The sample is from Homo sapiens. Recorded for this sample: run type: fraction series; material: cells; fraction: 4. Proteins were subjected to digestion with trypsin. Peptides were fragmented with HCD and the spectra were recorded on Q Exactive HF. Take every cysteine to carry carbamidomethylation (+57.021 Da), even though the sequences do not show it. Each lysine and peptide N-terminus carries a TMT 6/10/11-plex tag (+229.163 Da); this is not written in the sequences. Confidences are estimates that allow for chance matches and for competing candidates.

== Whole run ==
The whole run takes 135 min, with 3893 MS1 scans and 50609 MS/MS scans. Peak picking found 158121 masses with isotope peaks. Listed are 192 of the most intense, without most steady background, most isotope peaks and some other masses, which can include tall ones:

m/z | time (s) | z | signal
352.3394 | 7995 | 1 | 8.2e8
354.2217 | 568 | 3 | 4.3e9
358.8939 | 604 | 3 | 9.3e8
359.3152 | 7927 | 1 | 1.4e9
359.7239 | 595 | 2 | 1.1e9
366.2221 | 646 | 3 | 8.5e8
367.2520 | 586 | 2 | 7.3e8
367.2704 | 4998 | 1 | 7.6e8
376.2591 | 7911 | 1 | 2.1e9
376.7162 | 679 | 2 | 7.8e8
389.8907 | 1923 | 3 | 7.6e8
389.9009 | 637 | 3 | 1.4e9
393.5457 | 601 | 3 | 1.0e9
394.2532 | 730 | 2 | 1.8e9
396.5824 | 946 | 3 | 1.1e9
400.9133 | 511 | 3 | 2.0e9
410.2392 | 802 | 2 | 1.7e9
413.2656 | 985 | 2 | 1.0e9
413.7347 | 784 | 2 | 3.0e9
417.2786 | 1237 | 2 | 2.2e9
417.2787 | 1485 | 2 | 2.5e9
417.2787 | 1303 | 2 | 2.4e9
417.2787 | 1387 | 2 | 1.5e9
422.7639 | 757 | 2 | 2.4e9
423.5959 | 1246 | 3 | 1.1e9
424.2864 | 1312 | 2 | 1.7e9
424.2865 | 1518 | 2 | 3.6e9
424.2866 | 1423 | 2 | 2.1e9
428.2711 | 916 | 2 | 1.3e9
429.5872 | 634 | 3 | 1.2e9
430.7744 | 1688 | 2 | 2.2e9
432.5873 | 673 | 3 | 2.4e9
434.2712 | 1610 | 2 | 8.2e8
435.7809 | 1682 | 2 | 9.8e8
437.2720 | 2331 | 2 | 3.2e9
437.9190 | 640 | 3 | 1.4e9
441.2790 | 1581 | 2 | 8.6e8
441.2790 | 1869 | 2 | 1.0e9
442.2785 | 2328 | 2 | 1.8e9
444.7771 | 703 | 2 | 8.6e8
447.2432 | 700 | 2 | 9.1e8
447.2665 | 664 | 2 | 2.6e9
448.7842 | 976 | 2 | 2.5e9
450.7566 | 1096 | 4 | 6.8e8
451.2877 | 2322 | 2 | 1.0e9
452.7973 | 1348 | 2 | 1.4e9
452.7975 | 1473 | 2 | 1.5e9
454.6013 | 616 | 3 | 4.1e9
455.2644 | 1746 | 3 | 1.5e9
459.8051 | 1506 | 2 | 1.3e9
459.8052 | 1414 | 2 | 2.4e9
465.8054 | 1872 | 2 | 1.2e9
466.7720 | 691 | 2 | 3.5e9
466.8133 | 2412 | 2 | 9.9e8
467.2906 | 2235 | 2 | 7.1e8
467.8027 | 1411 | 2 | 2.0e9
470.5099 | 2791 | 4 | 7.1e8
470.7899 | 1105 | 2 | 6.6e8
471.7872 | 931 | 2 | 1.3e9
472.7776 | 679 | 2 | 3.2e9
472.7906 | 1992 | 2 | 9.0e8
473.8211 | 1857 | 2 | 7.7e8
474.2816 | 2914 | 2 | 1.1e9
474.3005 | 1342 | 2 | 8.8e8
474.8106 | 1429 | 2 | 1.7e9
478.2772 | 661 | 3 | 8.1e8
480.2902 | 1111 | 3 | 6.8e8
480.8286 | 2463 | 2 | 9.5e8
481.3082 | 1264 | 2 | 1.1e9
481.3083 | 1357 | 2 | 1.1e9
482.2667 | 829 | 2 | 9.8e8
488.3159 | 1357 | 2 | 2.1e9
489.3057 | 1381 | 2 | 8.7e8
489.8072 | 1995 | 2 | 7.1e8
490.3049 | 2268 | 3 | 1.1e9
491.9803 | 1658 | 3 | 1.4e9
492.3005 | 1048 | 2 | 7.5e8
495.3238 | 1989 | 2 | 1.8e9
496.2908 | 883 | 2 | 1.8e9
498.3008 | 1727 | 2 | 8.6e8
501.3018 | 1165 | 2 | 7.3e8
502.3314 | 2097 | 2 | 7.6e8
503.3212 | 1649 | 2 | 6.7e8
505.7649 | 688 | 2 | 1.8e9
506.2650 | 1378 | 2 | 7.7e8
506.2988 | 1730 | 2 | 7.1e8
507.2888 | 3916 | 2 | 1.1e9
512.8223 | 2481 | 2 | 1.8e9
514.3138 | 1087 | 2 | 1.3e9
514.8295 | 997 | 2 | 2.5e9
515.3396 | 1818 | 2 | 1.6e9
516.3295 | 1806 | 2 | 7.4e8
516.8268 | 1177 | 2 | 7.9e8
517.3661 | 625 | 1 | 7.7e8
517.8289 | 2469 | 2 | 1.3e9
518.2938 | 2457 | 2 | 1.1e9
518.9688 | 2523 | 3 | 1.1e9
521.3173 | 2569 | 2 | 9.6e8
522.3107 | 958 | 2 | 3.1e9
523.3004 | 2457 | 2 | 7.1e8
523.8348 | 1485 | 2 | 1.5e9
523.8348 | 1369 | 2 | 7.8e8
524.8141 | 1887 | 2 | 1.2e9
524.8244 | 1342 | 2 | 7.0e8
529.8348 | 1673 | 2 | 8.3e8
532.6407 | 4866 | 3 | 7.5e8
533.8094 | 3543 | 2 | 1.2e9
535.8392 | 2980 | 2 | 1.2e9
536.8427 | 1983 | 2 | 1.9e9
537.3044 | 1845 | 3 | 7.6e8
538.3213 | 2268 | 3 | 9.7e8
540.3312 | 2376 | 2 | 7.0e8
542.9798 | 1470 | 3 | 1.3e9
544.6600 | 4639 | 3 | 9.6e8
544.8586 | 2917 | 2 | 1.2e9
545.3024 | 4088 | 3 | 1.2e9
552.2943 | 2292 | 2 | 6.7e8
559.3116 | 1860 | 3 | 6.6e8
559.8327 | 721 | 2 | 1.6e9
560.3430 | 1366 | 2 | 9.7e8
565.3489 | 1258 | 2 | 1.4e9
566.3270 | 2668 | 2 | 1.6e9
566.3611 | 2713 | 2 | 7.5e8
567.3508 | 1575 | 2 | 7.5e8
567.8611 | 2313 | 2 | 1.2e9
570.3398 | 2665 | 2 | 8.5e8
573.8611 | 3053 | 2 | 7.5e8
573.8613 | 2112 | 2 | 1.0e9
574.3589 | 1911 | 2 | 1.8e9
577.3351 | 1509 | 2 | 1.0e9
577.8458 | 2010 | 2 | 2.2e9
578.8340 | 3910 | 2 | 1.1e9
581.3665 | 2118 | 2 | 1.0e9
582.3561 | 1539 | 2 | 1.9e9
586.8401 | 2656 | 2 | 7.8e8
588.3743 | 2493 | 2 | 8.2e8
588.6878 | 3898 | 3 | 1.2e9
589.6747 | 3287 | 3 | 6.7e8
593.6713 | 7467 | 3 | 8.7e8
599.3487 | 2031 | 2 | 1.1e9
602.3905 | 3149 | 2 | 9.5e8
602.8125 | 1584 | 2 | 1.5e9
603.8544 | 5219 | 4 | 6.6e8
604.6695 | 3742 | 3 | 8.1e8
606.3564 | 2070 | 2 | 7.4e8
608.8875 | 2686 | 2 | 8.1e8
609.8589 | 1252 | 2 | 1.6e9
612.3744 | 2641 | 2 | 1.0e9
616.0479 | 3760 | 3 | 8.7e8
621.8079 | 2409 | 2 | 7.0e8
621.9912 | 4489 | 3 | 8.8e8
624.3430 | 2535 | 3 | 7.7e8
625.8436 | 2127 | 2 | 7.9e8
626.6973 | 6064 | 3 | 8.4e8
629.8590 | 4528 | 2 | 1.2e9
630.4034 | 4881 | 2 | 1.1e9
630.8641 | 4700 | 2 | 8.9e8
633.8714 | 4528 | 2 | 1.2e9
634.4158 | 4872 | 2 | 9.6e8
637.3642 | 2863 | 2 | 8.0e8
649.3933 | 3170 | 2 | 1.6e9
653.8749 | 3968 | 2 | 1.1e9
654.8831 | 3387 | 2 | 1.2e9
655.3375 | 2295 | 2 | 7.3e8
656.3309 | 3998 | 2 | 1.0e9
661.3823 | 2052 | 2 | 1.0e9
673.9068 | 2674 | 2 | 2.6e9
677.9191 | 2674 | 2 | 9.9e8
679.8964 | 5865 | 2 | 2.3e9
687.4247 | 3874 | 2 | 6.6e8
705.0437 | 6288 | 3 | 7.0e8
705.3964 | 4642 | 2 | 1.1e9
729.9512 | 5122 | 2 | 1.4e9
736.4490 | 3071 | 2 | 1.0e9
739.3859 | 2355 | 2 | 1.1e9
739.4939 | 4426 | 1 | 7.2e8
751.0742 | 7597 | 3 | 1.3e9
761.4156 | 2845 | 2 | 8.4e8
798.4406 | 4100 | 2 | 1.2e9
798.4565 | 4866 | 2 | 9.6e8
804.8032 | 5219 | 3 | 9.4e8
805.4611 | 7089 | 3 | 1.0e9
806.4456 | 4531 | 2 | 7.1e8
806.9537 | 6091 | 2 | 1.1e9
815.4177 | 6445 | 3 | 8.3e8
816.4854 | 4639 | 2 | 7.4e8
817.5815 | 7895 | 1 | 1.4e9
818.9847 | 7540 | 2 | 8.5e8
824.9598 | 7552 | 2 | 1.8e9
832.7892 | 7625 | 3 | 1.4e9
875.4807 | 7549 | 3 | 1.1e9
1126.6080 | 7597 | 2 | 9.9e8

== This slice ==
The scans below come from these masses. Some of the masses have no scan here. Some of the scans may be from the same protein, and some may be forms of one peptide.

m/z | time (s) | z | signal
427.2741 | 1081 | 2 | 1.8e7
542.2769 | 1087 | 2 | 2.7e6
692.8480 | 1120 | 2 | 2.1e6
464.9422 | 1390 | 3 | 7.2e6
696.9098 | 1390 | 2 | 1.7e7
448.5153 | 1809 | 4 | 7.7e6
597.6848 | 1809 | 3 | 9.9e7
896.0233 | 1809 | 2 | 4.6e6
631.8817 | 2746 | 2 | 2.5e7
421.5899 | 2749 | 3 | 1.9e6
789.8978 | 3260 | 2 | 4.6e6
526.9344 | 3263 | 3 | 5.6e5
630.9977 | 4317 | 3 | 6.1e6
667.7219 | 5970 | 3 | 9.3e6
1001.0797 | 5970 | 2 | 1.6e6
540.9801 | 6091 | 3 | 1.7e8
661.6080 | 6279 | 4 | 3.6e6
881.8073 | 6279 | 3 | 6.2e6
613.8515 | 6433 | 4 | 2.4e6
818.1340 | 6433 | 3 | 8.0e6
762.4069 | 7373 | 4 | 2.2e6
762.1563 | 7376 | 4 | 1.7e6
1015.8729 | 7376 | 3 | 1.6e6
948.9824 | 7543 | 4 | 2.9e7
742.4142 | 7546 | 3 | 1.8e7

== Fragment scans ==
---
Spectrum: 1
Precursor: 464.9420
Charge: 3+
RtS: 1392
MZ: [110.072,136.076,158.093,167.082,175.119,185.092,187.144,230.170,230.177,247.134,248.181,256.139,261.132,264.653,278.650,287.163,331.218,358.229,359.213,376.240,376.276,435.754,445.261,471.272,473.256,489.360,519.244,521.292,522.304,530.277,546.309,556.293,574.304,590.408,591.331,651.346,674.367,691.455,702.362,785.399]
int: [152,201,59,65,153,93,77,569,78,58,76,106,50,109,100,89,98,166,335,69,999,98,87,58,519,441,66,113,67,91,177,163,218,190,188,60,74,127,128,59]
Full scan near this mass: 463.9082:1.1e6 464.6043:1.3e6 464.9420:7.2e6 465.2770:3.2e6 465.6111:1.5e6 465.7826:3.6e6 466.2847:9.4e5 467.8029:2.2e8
Leading candidate: ENTQTTIK
Estimated probability: 99%
From: Heterogeneous nuclear ribonucleoprotein K (HNRNPK, P61978)
Matched peaks: {"cleaved tag": 230.170, "a1": 331.218, "b1": 359.213, "y1": 376.276, "a2": 445.261, "b2": 473.256, "y2": 489.360, "a3": 546.309, "b3-H2O": 556.293, "b3": 574.304, "y3": 590.408, "a4": 674.367, "y4": 691.455, "b4": 702.362, "b5-H2O": 785.399}

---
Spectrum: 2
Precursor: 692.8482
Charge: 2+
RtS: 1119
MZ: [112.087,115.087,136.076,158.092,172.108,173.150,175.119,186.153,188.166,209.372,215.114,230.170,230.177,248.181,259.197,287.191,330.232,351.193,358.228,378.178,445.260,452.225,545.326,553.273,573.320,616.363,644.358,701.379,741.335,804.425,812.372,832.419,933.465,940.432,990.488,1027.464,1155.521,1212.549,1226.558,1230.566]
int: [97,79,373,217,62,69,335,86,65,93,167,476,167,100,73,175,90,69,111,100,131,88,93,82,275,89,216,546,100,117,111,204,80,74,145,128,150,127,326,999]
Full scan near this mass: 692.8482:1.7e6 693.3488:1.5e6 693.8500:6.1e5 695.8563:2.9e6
Leading candidate: GASQAGMTGYGR
Estimated probability: 99%
From: Transgelin (TAGLN, Q01995)
Matched peaks: {"imm. R-NH3": 112.087, "imm. Y": 136.076, "y1-NH3": 158.092, "y1": 175.119, "y2-NH3": 215.114, "cleaved tag": 230.170, "a1": 259.197, "b1": 287.191, "a2": 330.232, "b2": 358.228, "y3-NH3": 378.178, "b3": 445.260, "y4": 452.225, "a4": 545.326, "y5": 553.273, "b4": 573.320, "a5": 616.363, "b5": 644.358, "b6": 701.379, "y7": 741.335, "a7": 804.425, "y8": 812.372, "b7": 832.419, "b8": 933.465, "y9": 940.432, "b9": 990.488, "y10": 1027.464}

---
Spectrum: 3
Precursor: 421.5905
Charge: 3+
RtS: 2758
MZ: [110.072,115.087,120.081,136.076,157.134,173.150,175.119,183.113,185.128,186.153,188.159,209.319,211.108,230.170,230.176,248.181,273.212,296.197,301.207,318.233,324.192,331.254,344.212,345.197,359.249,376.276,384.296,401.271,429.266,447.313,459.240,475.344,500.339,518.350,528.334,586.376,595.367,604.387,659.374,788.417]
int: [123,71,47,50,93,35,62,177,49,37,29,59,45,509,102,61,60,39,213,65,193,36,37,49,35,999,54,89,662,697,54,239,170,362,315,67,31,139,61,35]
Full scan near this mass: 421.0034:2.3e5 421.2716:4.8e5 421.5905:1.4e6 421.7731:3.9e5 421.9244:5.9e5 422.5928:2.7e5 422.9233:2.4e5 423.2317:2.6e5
Leading candidate: AQVMEVK
Estimated probability: 99%
From: Eukaryotic translation initiation factor 5B (EIF5B, O60841)
Matched peaks: {"cleaved tag": 230.170, "a1": 273.212, "b1": 301.207, "y1-NH3": 359.249, "y1": 376.276, "a2": 401.271, "b2": 429.266, "y2": 475.344, "a3": 500.339, "b3": 528.334, "y3-H2O": 586.376, "y3": 604.387, "b4": 659.374, "b5": 788.417}

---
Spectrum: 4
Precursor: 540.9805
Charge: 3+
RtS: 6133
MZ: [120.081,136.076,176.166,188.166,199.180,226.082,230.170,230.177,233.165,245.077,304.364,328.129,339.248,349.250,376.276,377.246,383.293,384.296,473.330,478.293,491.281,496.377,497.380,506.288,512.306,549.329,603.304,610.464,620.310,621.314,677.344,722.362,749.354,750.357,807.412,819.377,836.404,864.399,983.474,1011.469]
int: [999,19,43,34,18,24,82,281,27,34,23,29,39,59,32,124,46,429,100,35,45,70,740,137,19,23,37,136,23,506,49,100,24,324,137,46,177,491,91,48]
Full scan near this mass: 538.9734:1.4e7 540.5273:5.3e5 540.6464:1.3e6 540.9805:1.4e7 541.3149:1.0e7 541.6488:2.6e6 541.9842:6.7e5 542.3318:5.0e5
Leading candidate: unidentified

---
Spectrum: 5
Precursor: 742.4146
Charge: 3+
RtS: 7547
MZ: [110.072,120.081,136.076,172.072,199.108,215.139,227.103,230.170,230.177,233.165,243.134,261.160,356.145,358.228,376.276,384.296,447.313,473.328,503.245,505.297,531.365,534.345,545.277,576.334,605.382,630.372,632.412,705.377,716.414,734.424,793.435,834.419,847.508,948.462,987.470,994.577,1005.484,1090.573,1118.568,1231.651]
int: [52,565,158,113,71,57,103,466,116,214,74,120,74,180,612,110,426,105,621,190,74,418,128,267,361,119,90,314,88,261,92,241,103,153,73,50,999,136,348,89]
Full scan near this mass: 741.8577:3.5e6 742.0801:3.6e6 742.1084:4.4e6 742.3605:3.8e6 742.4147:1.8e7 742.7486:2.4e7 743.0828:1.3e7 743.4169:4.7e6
Leading candidate: QFAEENGLLFLEASAK
Estimated probability: 99%
From: Ras-related protein Rab-14 (RAB14, P61106)
Matched peaks: {"imm. F": 120.081, "NG internal": 172.072, "LE-CO internal": 215.139, "cleaved tag": 230.170, "LF-CO internal": 233.165, "LE internal": 243.134, "LF internal": 261.160, "b1": 358.228, "y1": 376.276, "y2": 447.313, "b2": 505.297, "y3": 534.345, "b3": 576.334, "y4": 605.382, "b4": 705.377, "y5-H2O": 716.414, "y5": 734.424, "b5": 834.419, "y6": 847.508, "b6": 948.462, "b7-H2O": 987.470, "y7": 994.577, "b7": 1005.484, "a8": 1090.573, "b8": 1118.568, "b9": 1231.651}

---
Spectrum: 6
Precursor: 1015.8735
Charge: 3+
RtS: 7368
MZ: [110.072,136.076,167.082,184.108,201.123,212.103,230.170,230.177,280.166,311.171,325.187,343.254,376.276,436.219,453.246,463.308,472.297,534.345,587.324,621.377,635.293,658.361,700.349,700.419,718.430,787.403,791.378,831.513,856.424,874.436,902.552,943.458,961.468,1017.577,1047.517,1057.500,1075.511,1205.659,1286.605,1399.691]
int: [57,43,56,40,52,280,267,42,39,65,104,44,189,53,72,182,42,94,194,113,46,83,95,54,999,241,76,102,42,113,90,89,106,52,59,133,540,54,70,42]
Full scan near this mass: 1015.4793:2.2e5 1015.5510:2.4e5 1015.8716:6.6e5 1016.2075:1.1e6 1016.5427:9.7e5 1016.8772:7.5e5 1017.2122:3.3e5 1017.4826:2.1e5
Leading candidate: LEDAESSNPNLQSLLSTDALPSASK
Estimated probability: 99%
From: Histone chaperone ASF1A (ASF1A, Q9Y294)
Matched peaks: {"NP-CO internal": 184.108, "SL internal": 201.123, "NP internal": 212.103, "cleaved tag": 230.170, "PNL internal": 325.187, "b1": 343.254, "y1": 376.276, "PNLQ internal": 453.246, "y2": 463.308, "b2": 472.297, "y3": 534.345, "b3": 587.324, "y4": 621.377, "b4": 658.361, "y5-H2O": 700.419, "y5": 718.430, "b5": 787.403, "y6": 831.513, "b6-H2O": 856.424, "b6": 874.436, "y7": 902.552, "b7-H2O": 943.458, "b7": 961.468, "y8": 1017.577, "a8": 1047.517, "b8-H2O": 1057.500, "b8": 1075.511, "y10": 1205.659, "b10": 1286.605, "b11": 1399.691}

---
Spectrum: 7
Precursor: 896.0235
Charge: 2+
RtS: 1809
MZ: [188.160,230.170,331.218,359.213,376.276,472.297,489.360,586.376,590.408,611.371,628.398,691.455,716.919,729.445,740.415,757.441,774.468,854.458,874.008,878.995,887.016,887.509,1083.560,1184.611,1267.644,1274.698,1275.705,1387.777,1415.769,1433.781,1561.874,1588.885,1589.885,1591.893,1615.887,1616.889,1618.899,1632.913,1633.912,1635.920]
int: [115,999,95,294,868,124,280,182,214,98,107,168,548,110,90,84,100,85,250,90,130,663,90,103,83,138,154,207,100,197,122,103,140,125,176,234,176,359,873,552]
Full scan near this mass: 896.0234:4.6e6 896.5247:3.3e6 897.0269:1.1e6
Compared with scan 1, the neutral mass is about 398.23 Da heavier. Recurring here: scan 1's b1, y1, y2, y3 and y4.
Leading candidate: ELRENTQTTIK
Estimated probability: 99%
From: Heterogeneous nuclear ribonucleoprotein K (HNRNPK, P61978)
Matched peaks: {"cleaved tag": 230.170, "a1": 331.218, "b1": 359.213, "y1": 376.276, "b2": 472.297, "y2": 489.360, "y3": 590.408, "b3-NH3": 611.371, "b3": 628.398, "y4": 691.455, "y10++": 716.919, "a4": 729.445, "b4-NH3": 740.415, "b4": 757.441, "b5-NH3": 854.458, "precursor-H2O++": 887.016, "precursor-NH3++": 887.509, "b7-NH3": 1083.560, "b8-NH3": 1184.611, "a10": 1387.777, "b10": 1415.769}

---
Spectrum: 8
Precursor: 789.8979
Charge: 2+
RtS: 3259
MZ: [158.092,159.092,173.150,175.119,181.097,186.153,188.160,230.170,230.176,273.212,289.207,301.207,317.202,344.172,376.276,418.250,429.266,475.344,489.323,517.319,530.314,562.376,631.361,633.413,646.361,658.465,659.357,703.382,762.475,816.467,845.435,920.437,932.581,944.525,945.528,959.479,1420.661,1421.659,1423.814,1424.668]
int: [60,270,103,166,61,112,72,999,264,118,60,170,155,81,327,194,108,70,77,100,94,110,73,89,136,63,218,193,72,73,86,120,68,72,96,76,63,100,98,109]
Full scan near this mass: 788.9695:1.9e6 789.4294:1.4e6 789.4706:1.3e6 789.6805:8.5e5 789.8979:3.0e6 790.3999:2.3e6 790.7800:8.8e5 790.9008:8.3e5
Leading candidate: AQTEWNTGTWR
Estimated probability: 99%
From: Secretory carrier-associated membrane protein 4 (SCAMP4, Q969E2)
Matched peaks: {"y1-NH3": 158.092, "imm. W": 159.092, "y1": 175.119, "cleaved tag": 230.170, "a1": 273.212, "b1": 301.207, "y2-NH3": 344.172, "b2": 429.266, "b3": 530.314, "a4": 631.361, "b4": 659.357, "b5": 845.435, "y7": 920.437, "b6": 959.479}
Probable second peptide in the scan: STVEGIQASVK, 2+, precursor 788.97. Ions: y1 376.276, b2 418.250, y2 475.344, b3 517.319, y3 562.376, y4 633.413, b4 646.361, b5 703.382, b6 816.467, b7 944.525

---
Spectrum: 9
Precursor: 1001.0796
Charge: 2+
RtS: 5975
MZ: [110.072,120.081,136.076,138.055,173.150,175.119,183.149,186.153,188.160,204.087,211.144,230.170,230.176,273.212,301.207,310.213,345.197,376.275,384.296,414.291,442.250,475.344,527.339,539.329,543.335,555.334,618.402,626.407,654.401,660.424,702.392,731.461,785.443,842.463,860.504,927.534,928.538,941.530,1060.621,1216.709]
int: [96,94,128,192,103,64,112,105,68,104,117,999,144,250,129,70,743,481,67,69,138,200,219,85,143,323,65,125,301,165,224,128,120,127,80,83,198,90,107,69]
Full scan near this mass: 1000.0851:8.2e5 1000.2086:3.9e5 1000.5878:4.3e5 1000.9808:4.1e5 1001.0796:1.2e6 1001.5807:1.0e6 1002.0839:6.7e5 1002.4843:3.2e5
Leading candidate: DPIVMGVTVEAGQVK
Estimated probability: 99%
From: Eukaryotic translation initiation factor 5B (EIF5B, O60841)
Matched peaks: {"PI-CO internal": 183.149, "PI internal": 211.144, "cleaved tag": 230.170, "PIV internal": 310.213, "b1": 345.197, "y1": 376.275, "b2": 442.250, "y2": 475.344, "a3": 527.339, "b3": 555.334, "a4": 626.407, "b4": 654.401, "y4": 660.424, "y5": 731.461, "b5": 785.443, "b6": 842.463, "y6": 860.504, "b7": 941.530, "y8": 1060.621, "y10": 1216.709}

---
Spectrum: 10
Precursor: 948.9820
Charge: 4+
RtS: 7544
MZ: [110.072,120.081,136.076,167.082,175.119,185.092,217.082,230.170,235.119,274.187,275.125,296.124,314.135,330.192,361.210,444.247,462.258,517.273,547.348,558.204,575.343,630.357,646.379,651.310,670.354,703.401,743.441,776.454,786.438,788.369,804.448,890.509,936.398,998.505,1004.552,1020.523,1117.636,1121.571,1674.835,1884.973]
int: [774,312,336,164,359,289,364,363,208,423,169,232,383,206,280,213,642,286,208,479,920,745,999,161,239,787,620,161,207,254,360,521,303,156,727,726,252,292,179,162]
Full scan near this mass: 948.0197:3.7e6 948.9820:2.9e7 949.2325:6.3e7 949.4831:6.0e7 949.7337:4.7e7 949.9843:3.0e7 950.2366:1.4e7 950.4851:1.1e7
Leading candidate: MTIAGTTDTPTDVTHHPIPSEEDINFILNEVR
Estimated probability: 99%
From: Glycerol-3-phosphate dehydrogenase, mitochondrial (GPD2, P43304)
Matched peaks: {"imm. H": 110.072, "imm. F": 120.081, "PS-H2O internal": 167.082, "y1": 175.119, "PS internal": 185.092, "TD internal": 217.082, "cleaved tag": 230.170, "HP internal": 235.119, "y2": 274.187, "HH internal": 275.125, "DTP-H2O internal": 296.124, "DTP internal": 314.135, "b1": 361.210, "b2-H2O": 444.247, "b2": 462.258, "y4": 517.273, "a3": 547.348, "PSEED internal": 558.204, "b3": 575.343, "y5": 630.357, "b4": 646.379, "PTDVTH internal": 651.310, "b5": 703.401, "y6": 743.441, "a6": 776.454, "b6-H2O": 786.438, "b6": 804.448, "y7": 890.509, "y8": 1004.552, "b8": 1020.523, "y9": 1117.636, "b9": 1121.571, "y14": 1674.835, "y16": 1884.973}

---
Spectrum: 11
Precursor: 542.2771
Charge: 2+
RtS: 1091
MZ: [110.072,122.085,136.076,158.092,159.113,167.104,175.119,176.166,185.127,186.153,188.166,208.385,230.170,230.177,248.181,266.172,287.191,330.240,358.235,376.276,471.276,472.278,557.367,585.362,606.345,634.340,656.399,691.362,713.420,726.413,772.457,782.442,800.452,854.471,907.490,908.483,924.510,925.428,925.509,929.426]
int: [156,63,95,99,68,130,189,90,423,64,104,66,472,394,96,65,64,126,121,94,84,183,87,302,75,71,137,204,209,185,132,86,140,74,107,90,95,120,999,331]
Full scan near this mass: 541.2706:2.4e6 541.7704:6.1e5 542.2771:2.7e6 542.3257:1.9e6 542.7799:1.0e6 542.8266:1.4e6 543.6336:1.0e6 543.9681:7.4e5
Leading candidate: GPSYGMSR
Estimated probability: 90%
From: Transgelin (TAGLN, Q01995)
Matched peaks: {"imm. Y": 136.076, "y1-NH3": 158.092, "y1": 175.119, "cleaved tag": 230.170, "b1": 287.191, "b3": 471.276, "a4": 606.345, "b4": 634.340, "b5": 691.362}

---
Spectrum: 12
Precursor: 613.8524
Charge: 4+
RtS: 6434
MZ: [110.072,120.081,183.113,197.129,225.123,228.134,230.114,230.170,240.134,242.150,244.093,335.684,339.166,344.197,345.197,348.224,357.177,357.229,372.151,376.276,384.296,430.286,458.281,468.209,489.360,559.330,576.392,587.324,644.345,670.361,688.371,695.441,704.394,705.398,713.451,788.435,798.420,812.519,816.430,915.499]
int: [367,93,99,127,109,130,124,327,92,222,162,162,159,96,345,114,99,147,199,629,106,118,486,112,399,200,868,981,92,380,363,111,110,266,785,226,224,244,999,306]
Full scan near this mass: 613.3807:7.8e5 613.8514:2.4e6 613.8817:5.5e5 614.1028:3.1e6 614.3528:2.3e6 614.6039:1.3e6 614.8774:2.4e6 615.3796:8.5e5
Leading candidate: DLETQVIQLNEQVHSLK
Estimated probability: 99%
From: Microtubule-associated protein RP/EB family member 2 (MAPRE2, Q15555)
Matched peaks: {"imm. H": 110.072, "QV internal": 228.134, "TQ internal": 230.114, "cleaved tag": 230.170, "IQ internal": 242.150, "NE internal": 244.093, "LNE-H2O internal": 339.166, "b1": 345.197, "y4-H2O++": 348.224, "LNE internal": 357.177, "y4++": 357.229, "NEQ internal": 372.151, "y1": 376.276, "a2": 430.286, "b2": 458.281, "y2": 489.360, "a3": 559.330, "y3": 576.392, "b3": 587.324, "b4-H2O": 670.361, "b4": 688.371, "y4-H2O": 695.441, "y10-NH3++": 704.394, "y4": 713.451, "a5": 788.435, "b5-H2O": 798.420, "y5": 812.519, "b5": 816.430, "b6": 915.499}

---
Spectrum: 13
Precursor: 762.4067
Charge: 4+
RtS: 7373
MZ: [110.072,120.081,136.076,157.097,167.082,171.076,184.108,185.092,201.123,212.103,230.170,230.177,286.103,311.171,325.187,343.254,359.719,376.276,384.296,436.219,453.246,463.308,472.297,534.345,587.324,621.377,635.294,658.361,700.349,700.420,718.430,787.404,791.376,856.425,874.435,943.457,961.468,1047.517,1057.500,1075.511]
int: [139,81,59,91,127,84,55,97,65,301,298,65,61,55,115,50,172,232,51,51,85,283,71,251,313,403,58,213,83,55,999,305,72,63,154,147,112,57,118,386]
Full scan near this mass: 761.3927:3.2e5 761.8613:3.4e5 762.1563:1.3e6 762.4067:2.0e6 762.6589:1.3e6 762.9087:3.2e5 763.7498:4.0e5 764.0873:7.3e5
Leading candidate: LEDAESSNPNLQSLLSTDALPSASK with an M+1 precursor
Estimated probability: 99%
From: Histone chaperone ASF1A (ASF1A, Q9Y294)
Matched peaks: {"PS-CO internal": 157.097, "PS-H2O internal": 167.082, "NP-CO internal": 184.108, "PS internal": 185.092, "SL internal": 201.123, "NP internal": 212.103, "cleaved tag": 230.170, "PNL internal": 325.187, "b1": 343.254, "y5++": 359.719, "y1": 376.276, "PNLQ internal": 453.246, "y2": 463.308, "b2": 472.297, "y3": 534.345, "b3": 587.324, "y4": 621.377, "b4": 658.361, "y5-H2O": 700.420, "y5": 718.430, "b5": 787.404, "b6-H2O": 856.425, "b6": 874.435, "b7-H2O": 943.457, "b7": 961.468, "a8": 1047.517, "b8-H2O": 1057.500, "b8": 1075.511}

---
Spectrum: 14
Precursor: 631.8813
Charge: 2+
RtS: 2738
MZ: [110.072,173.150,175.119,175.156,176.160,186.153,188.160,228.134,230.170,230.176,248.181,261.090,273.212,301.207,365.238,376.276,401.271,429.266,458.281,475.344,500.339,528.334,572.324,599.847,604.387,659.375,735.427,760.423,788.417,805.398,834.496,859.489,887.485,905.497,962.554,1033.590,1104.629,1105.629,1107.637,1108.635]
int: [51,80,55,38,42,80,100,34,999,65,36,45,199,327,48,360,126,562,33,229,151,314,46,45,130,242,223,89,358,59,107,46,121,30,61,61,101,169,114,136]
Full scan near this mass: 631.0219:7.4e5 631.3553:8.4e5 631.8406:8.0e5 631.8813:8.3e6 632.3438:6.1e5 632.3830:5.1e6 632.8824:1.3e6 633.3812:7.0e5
Same neutral mass as scan 3, at another charge and at about the same time. The peaks in common include that scan's b1, b2, b3, b4, b5, y1, y2 and y3.
Leading candidate: AQVMEVK
Estimated probability: 99%
From: Eukaryotic translation initiation factor 5B (EIF5B, O60841)
Matched peaks: {"QV internal": 228.134, "cleaved tag": 230.170, "ME internal": 261.090, "a1": 273.212, "b1": 301.207, "y1": 376.276, "a2": 401.271, "b2": 429.266, "y2": 475.344, "a3": 500.339, "b3": 528.334, "y3": 604.387, "b4": 659.375, "y4": 735.427, "a5": 760.423, "b5": 788.417, "y5": 834.496, "a6": 859.489, "b6": 887.485, "y6": 962.554}

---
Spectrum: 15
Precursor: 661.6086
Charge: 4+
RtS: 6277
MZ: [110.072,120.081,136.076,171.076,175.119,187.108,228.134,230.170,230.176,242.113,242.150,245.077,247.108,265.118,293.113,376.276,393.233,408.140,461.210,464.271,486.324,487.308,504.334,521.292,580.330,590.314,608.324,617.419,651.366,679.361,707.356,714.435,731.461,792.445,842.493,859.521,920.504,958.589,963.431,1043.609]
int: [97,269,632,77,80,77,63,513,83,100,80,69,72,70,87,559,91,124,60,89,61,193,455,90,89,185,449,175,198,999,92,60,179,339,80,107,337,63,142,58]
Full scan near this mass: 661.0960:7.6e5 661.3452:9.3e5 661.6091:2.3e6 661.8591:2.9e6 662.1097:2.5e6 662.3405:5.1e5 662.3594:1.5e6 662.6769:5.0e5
Leading candidate: YAGSALQYEDVSTAVQNLQK
Estimated probability: 99%
From: Vacuolar protein sorting-associated protein VTA1 homolog (VTA1, Q9NP79)
Matched peaks: {"imm. Y": 136.076, "VS internal": 187.108, "VQ internal": 228.134, "cleaved tag": 230.170, "LQ internal": 242.150, "ED internal": 245.077, "YE-CO internal": 265.118, "YE internal": 293.113, "y1": 376.276, "b1": 393.233, "YED internal": 408.140, "b2": 464.271, "y2-H2O": 486.324, "y2-NH3": 487.308, "y2": 504.334, "b3": 521.292, "a4": 580.330, "b4-H2O": 590.314, "b4": 608.324, "y3": 617.419, "a5": 651.366, "b5": 679.361, "y4-NH3": 714.435, "y4": 731.461, "b6": 792.445, "y5-NH3": 842.493, "y5": 859.521, "b7": 920.504, "y6": 958.589}

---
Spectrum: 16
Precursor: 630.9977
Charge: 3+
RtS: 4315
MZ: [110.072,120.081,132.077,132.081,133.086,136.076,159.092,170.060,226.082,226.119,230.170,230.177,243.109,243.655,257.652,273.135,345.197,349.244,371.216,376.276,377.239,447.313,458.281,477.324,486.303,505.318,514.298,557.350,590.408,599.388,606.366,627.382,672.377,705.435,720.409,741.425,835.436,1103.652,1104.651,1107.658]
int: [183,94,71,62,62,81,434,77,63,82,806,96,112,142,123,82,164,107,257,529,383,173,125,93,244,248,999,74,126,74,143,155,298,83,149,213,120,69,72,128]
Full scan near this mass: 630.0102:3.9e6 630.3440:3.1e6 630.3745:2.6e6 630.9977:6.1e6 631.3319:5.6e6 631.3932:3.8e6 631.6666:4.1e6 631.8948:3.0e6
Leading candidate: FHINWEDNTEK
Estimated probability: 99%
From: Histone chaperone ASF1A (ASF1A, Q9Y294)
Matched peaks: {"imm. H": 110.072, "imm. F": 120.081, "imm. W": 159.092, "cleaved tag": 230.170, "b2++": 257.652, "a1": 349.244, "b4++": 371.216, "y1": 376.276, "b1": 377.239, "a2": 486.303, "y2": 505.318, "b2": 514.298, "a3": 599.388, "y3": 606.366, "b3": 627.382, "y4": 720.409, "b4": 741.425, "y5": 835.436}

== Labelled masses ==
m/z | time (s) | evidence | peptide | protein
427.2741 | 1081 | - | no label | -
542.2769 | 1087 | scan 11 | GPSYGMSR | TAGLN
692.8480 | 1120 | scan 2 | GASQAGMTGYGR | TAGLN
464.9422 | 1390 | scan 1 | ENTQTTIK | HNRNPK
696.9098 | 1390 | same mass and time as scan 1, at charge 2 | ENTQTTIK | HNRNPK
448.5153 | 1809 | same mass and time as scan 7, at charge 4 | ELRENTQTTIK | HNRNPK
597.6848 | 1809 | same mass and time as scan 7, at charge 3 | ELRENTQTTIK | HNRNPK
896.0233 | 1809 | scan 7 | ELRENTQTTIK | HNRNPK
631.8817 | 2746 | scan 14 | AQVMEVK | EIF5B
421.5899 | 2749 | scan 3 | AQVMEVK | EIF5B
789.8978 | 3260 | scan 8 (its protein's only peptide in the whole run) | AQTEWNTGTWR | SCAMP4 (rests on one peptide)
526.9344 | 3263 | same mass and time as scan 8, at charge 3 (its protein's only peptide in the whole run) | AQTEWNTGTWR | SCAMP4 (rests on one peptide)
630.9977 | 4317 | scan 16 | FHINWEDNTEK | ASF1A
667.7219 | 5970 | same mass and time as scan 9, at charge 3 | DPIVMGVTVEAGQVK | EIF5B
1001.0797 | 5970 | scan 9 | DPIVMGVTVEAGQVK | EIF5B
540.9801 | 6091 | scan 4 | no label | -
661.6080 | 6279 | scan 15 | YAGSALQYEDVSTAVQNLQK | VTA1
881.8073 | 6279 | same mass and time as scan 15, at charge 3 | YAGSALQYEDVSTAVQNLQK | VTA1
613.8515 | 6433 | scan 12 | DLETQVIQLNEQVHSLK | MAPRE2
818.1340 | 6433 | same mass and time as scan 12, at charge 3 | DLETQVIQLNEQVHSLK | MAPRE2
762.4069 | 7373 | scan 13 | LEDAESSNPNLQSLLSTDALPSASK with an M+1 precursor | ASF1A
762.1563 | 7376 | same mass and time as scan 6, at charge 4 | LEDAESSNPNLQSLLSTDALPSASK | ASF1A
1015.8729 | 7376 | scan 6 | LEDAESSNPNLQSLLSTDALPSASK | ASF1A
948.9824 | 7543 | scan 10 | MTIAGTTDTPTDVTHHPIPSEEDINFILNEVR | GPD2
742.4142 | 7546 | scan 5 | QFAEENGLLFLEASAK | RAB14

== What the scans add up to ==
- Scans 1 and 7: 2 peptides of Heterogeneous nuclear ribonucleoprotein K (HNRNPK, P61978). These scans cover residues 169-179 of its 463 residues.
- Scans 2 and 11: 2 peptides of Transgelin (TAGLN, Q01995). These scans cover residues 5-12 and 184-195 of its 201 residues.
- Scans 3, 9 and 14: 2 peptides of Eukaryotic translation initiation factor 5B (EIF5B, O60841). These scans cover residues 858-864 and 1106-1120 of its 1220 residues.
- Scans 6, 13 and 16: 2 peptides of Histone chaperone ASF1A (ASF1A, Q9Y294). These scans cover residues 149-184 of its 204 residues.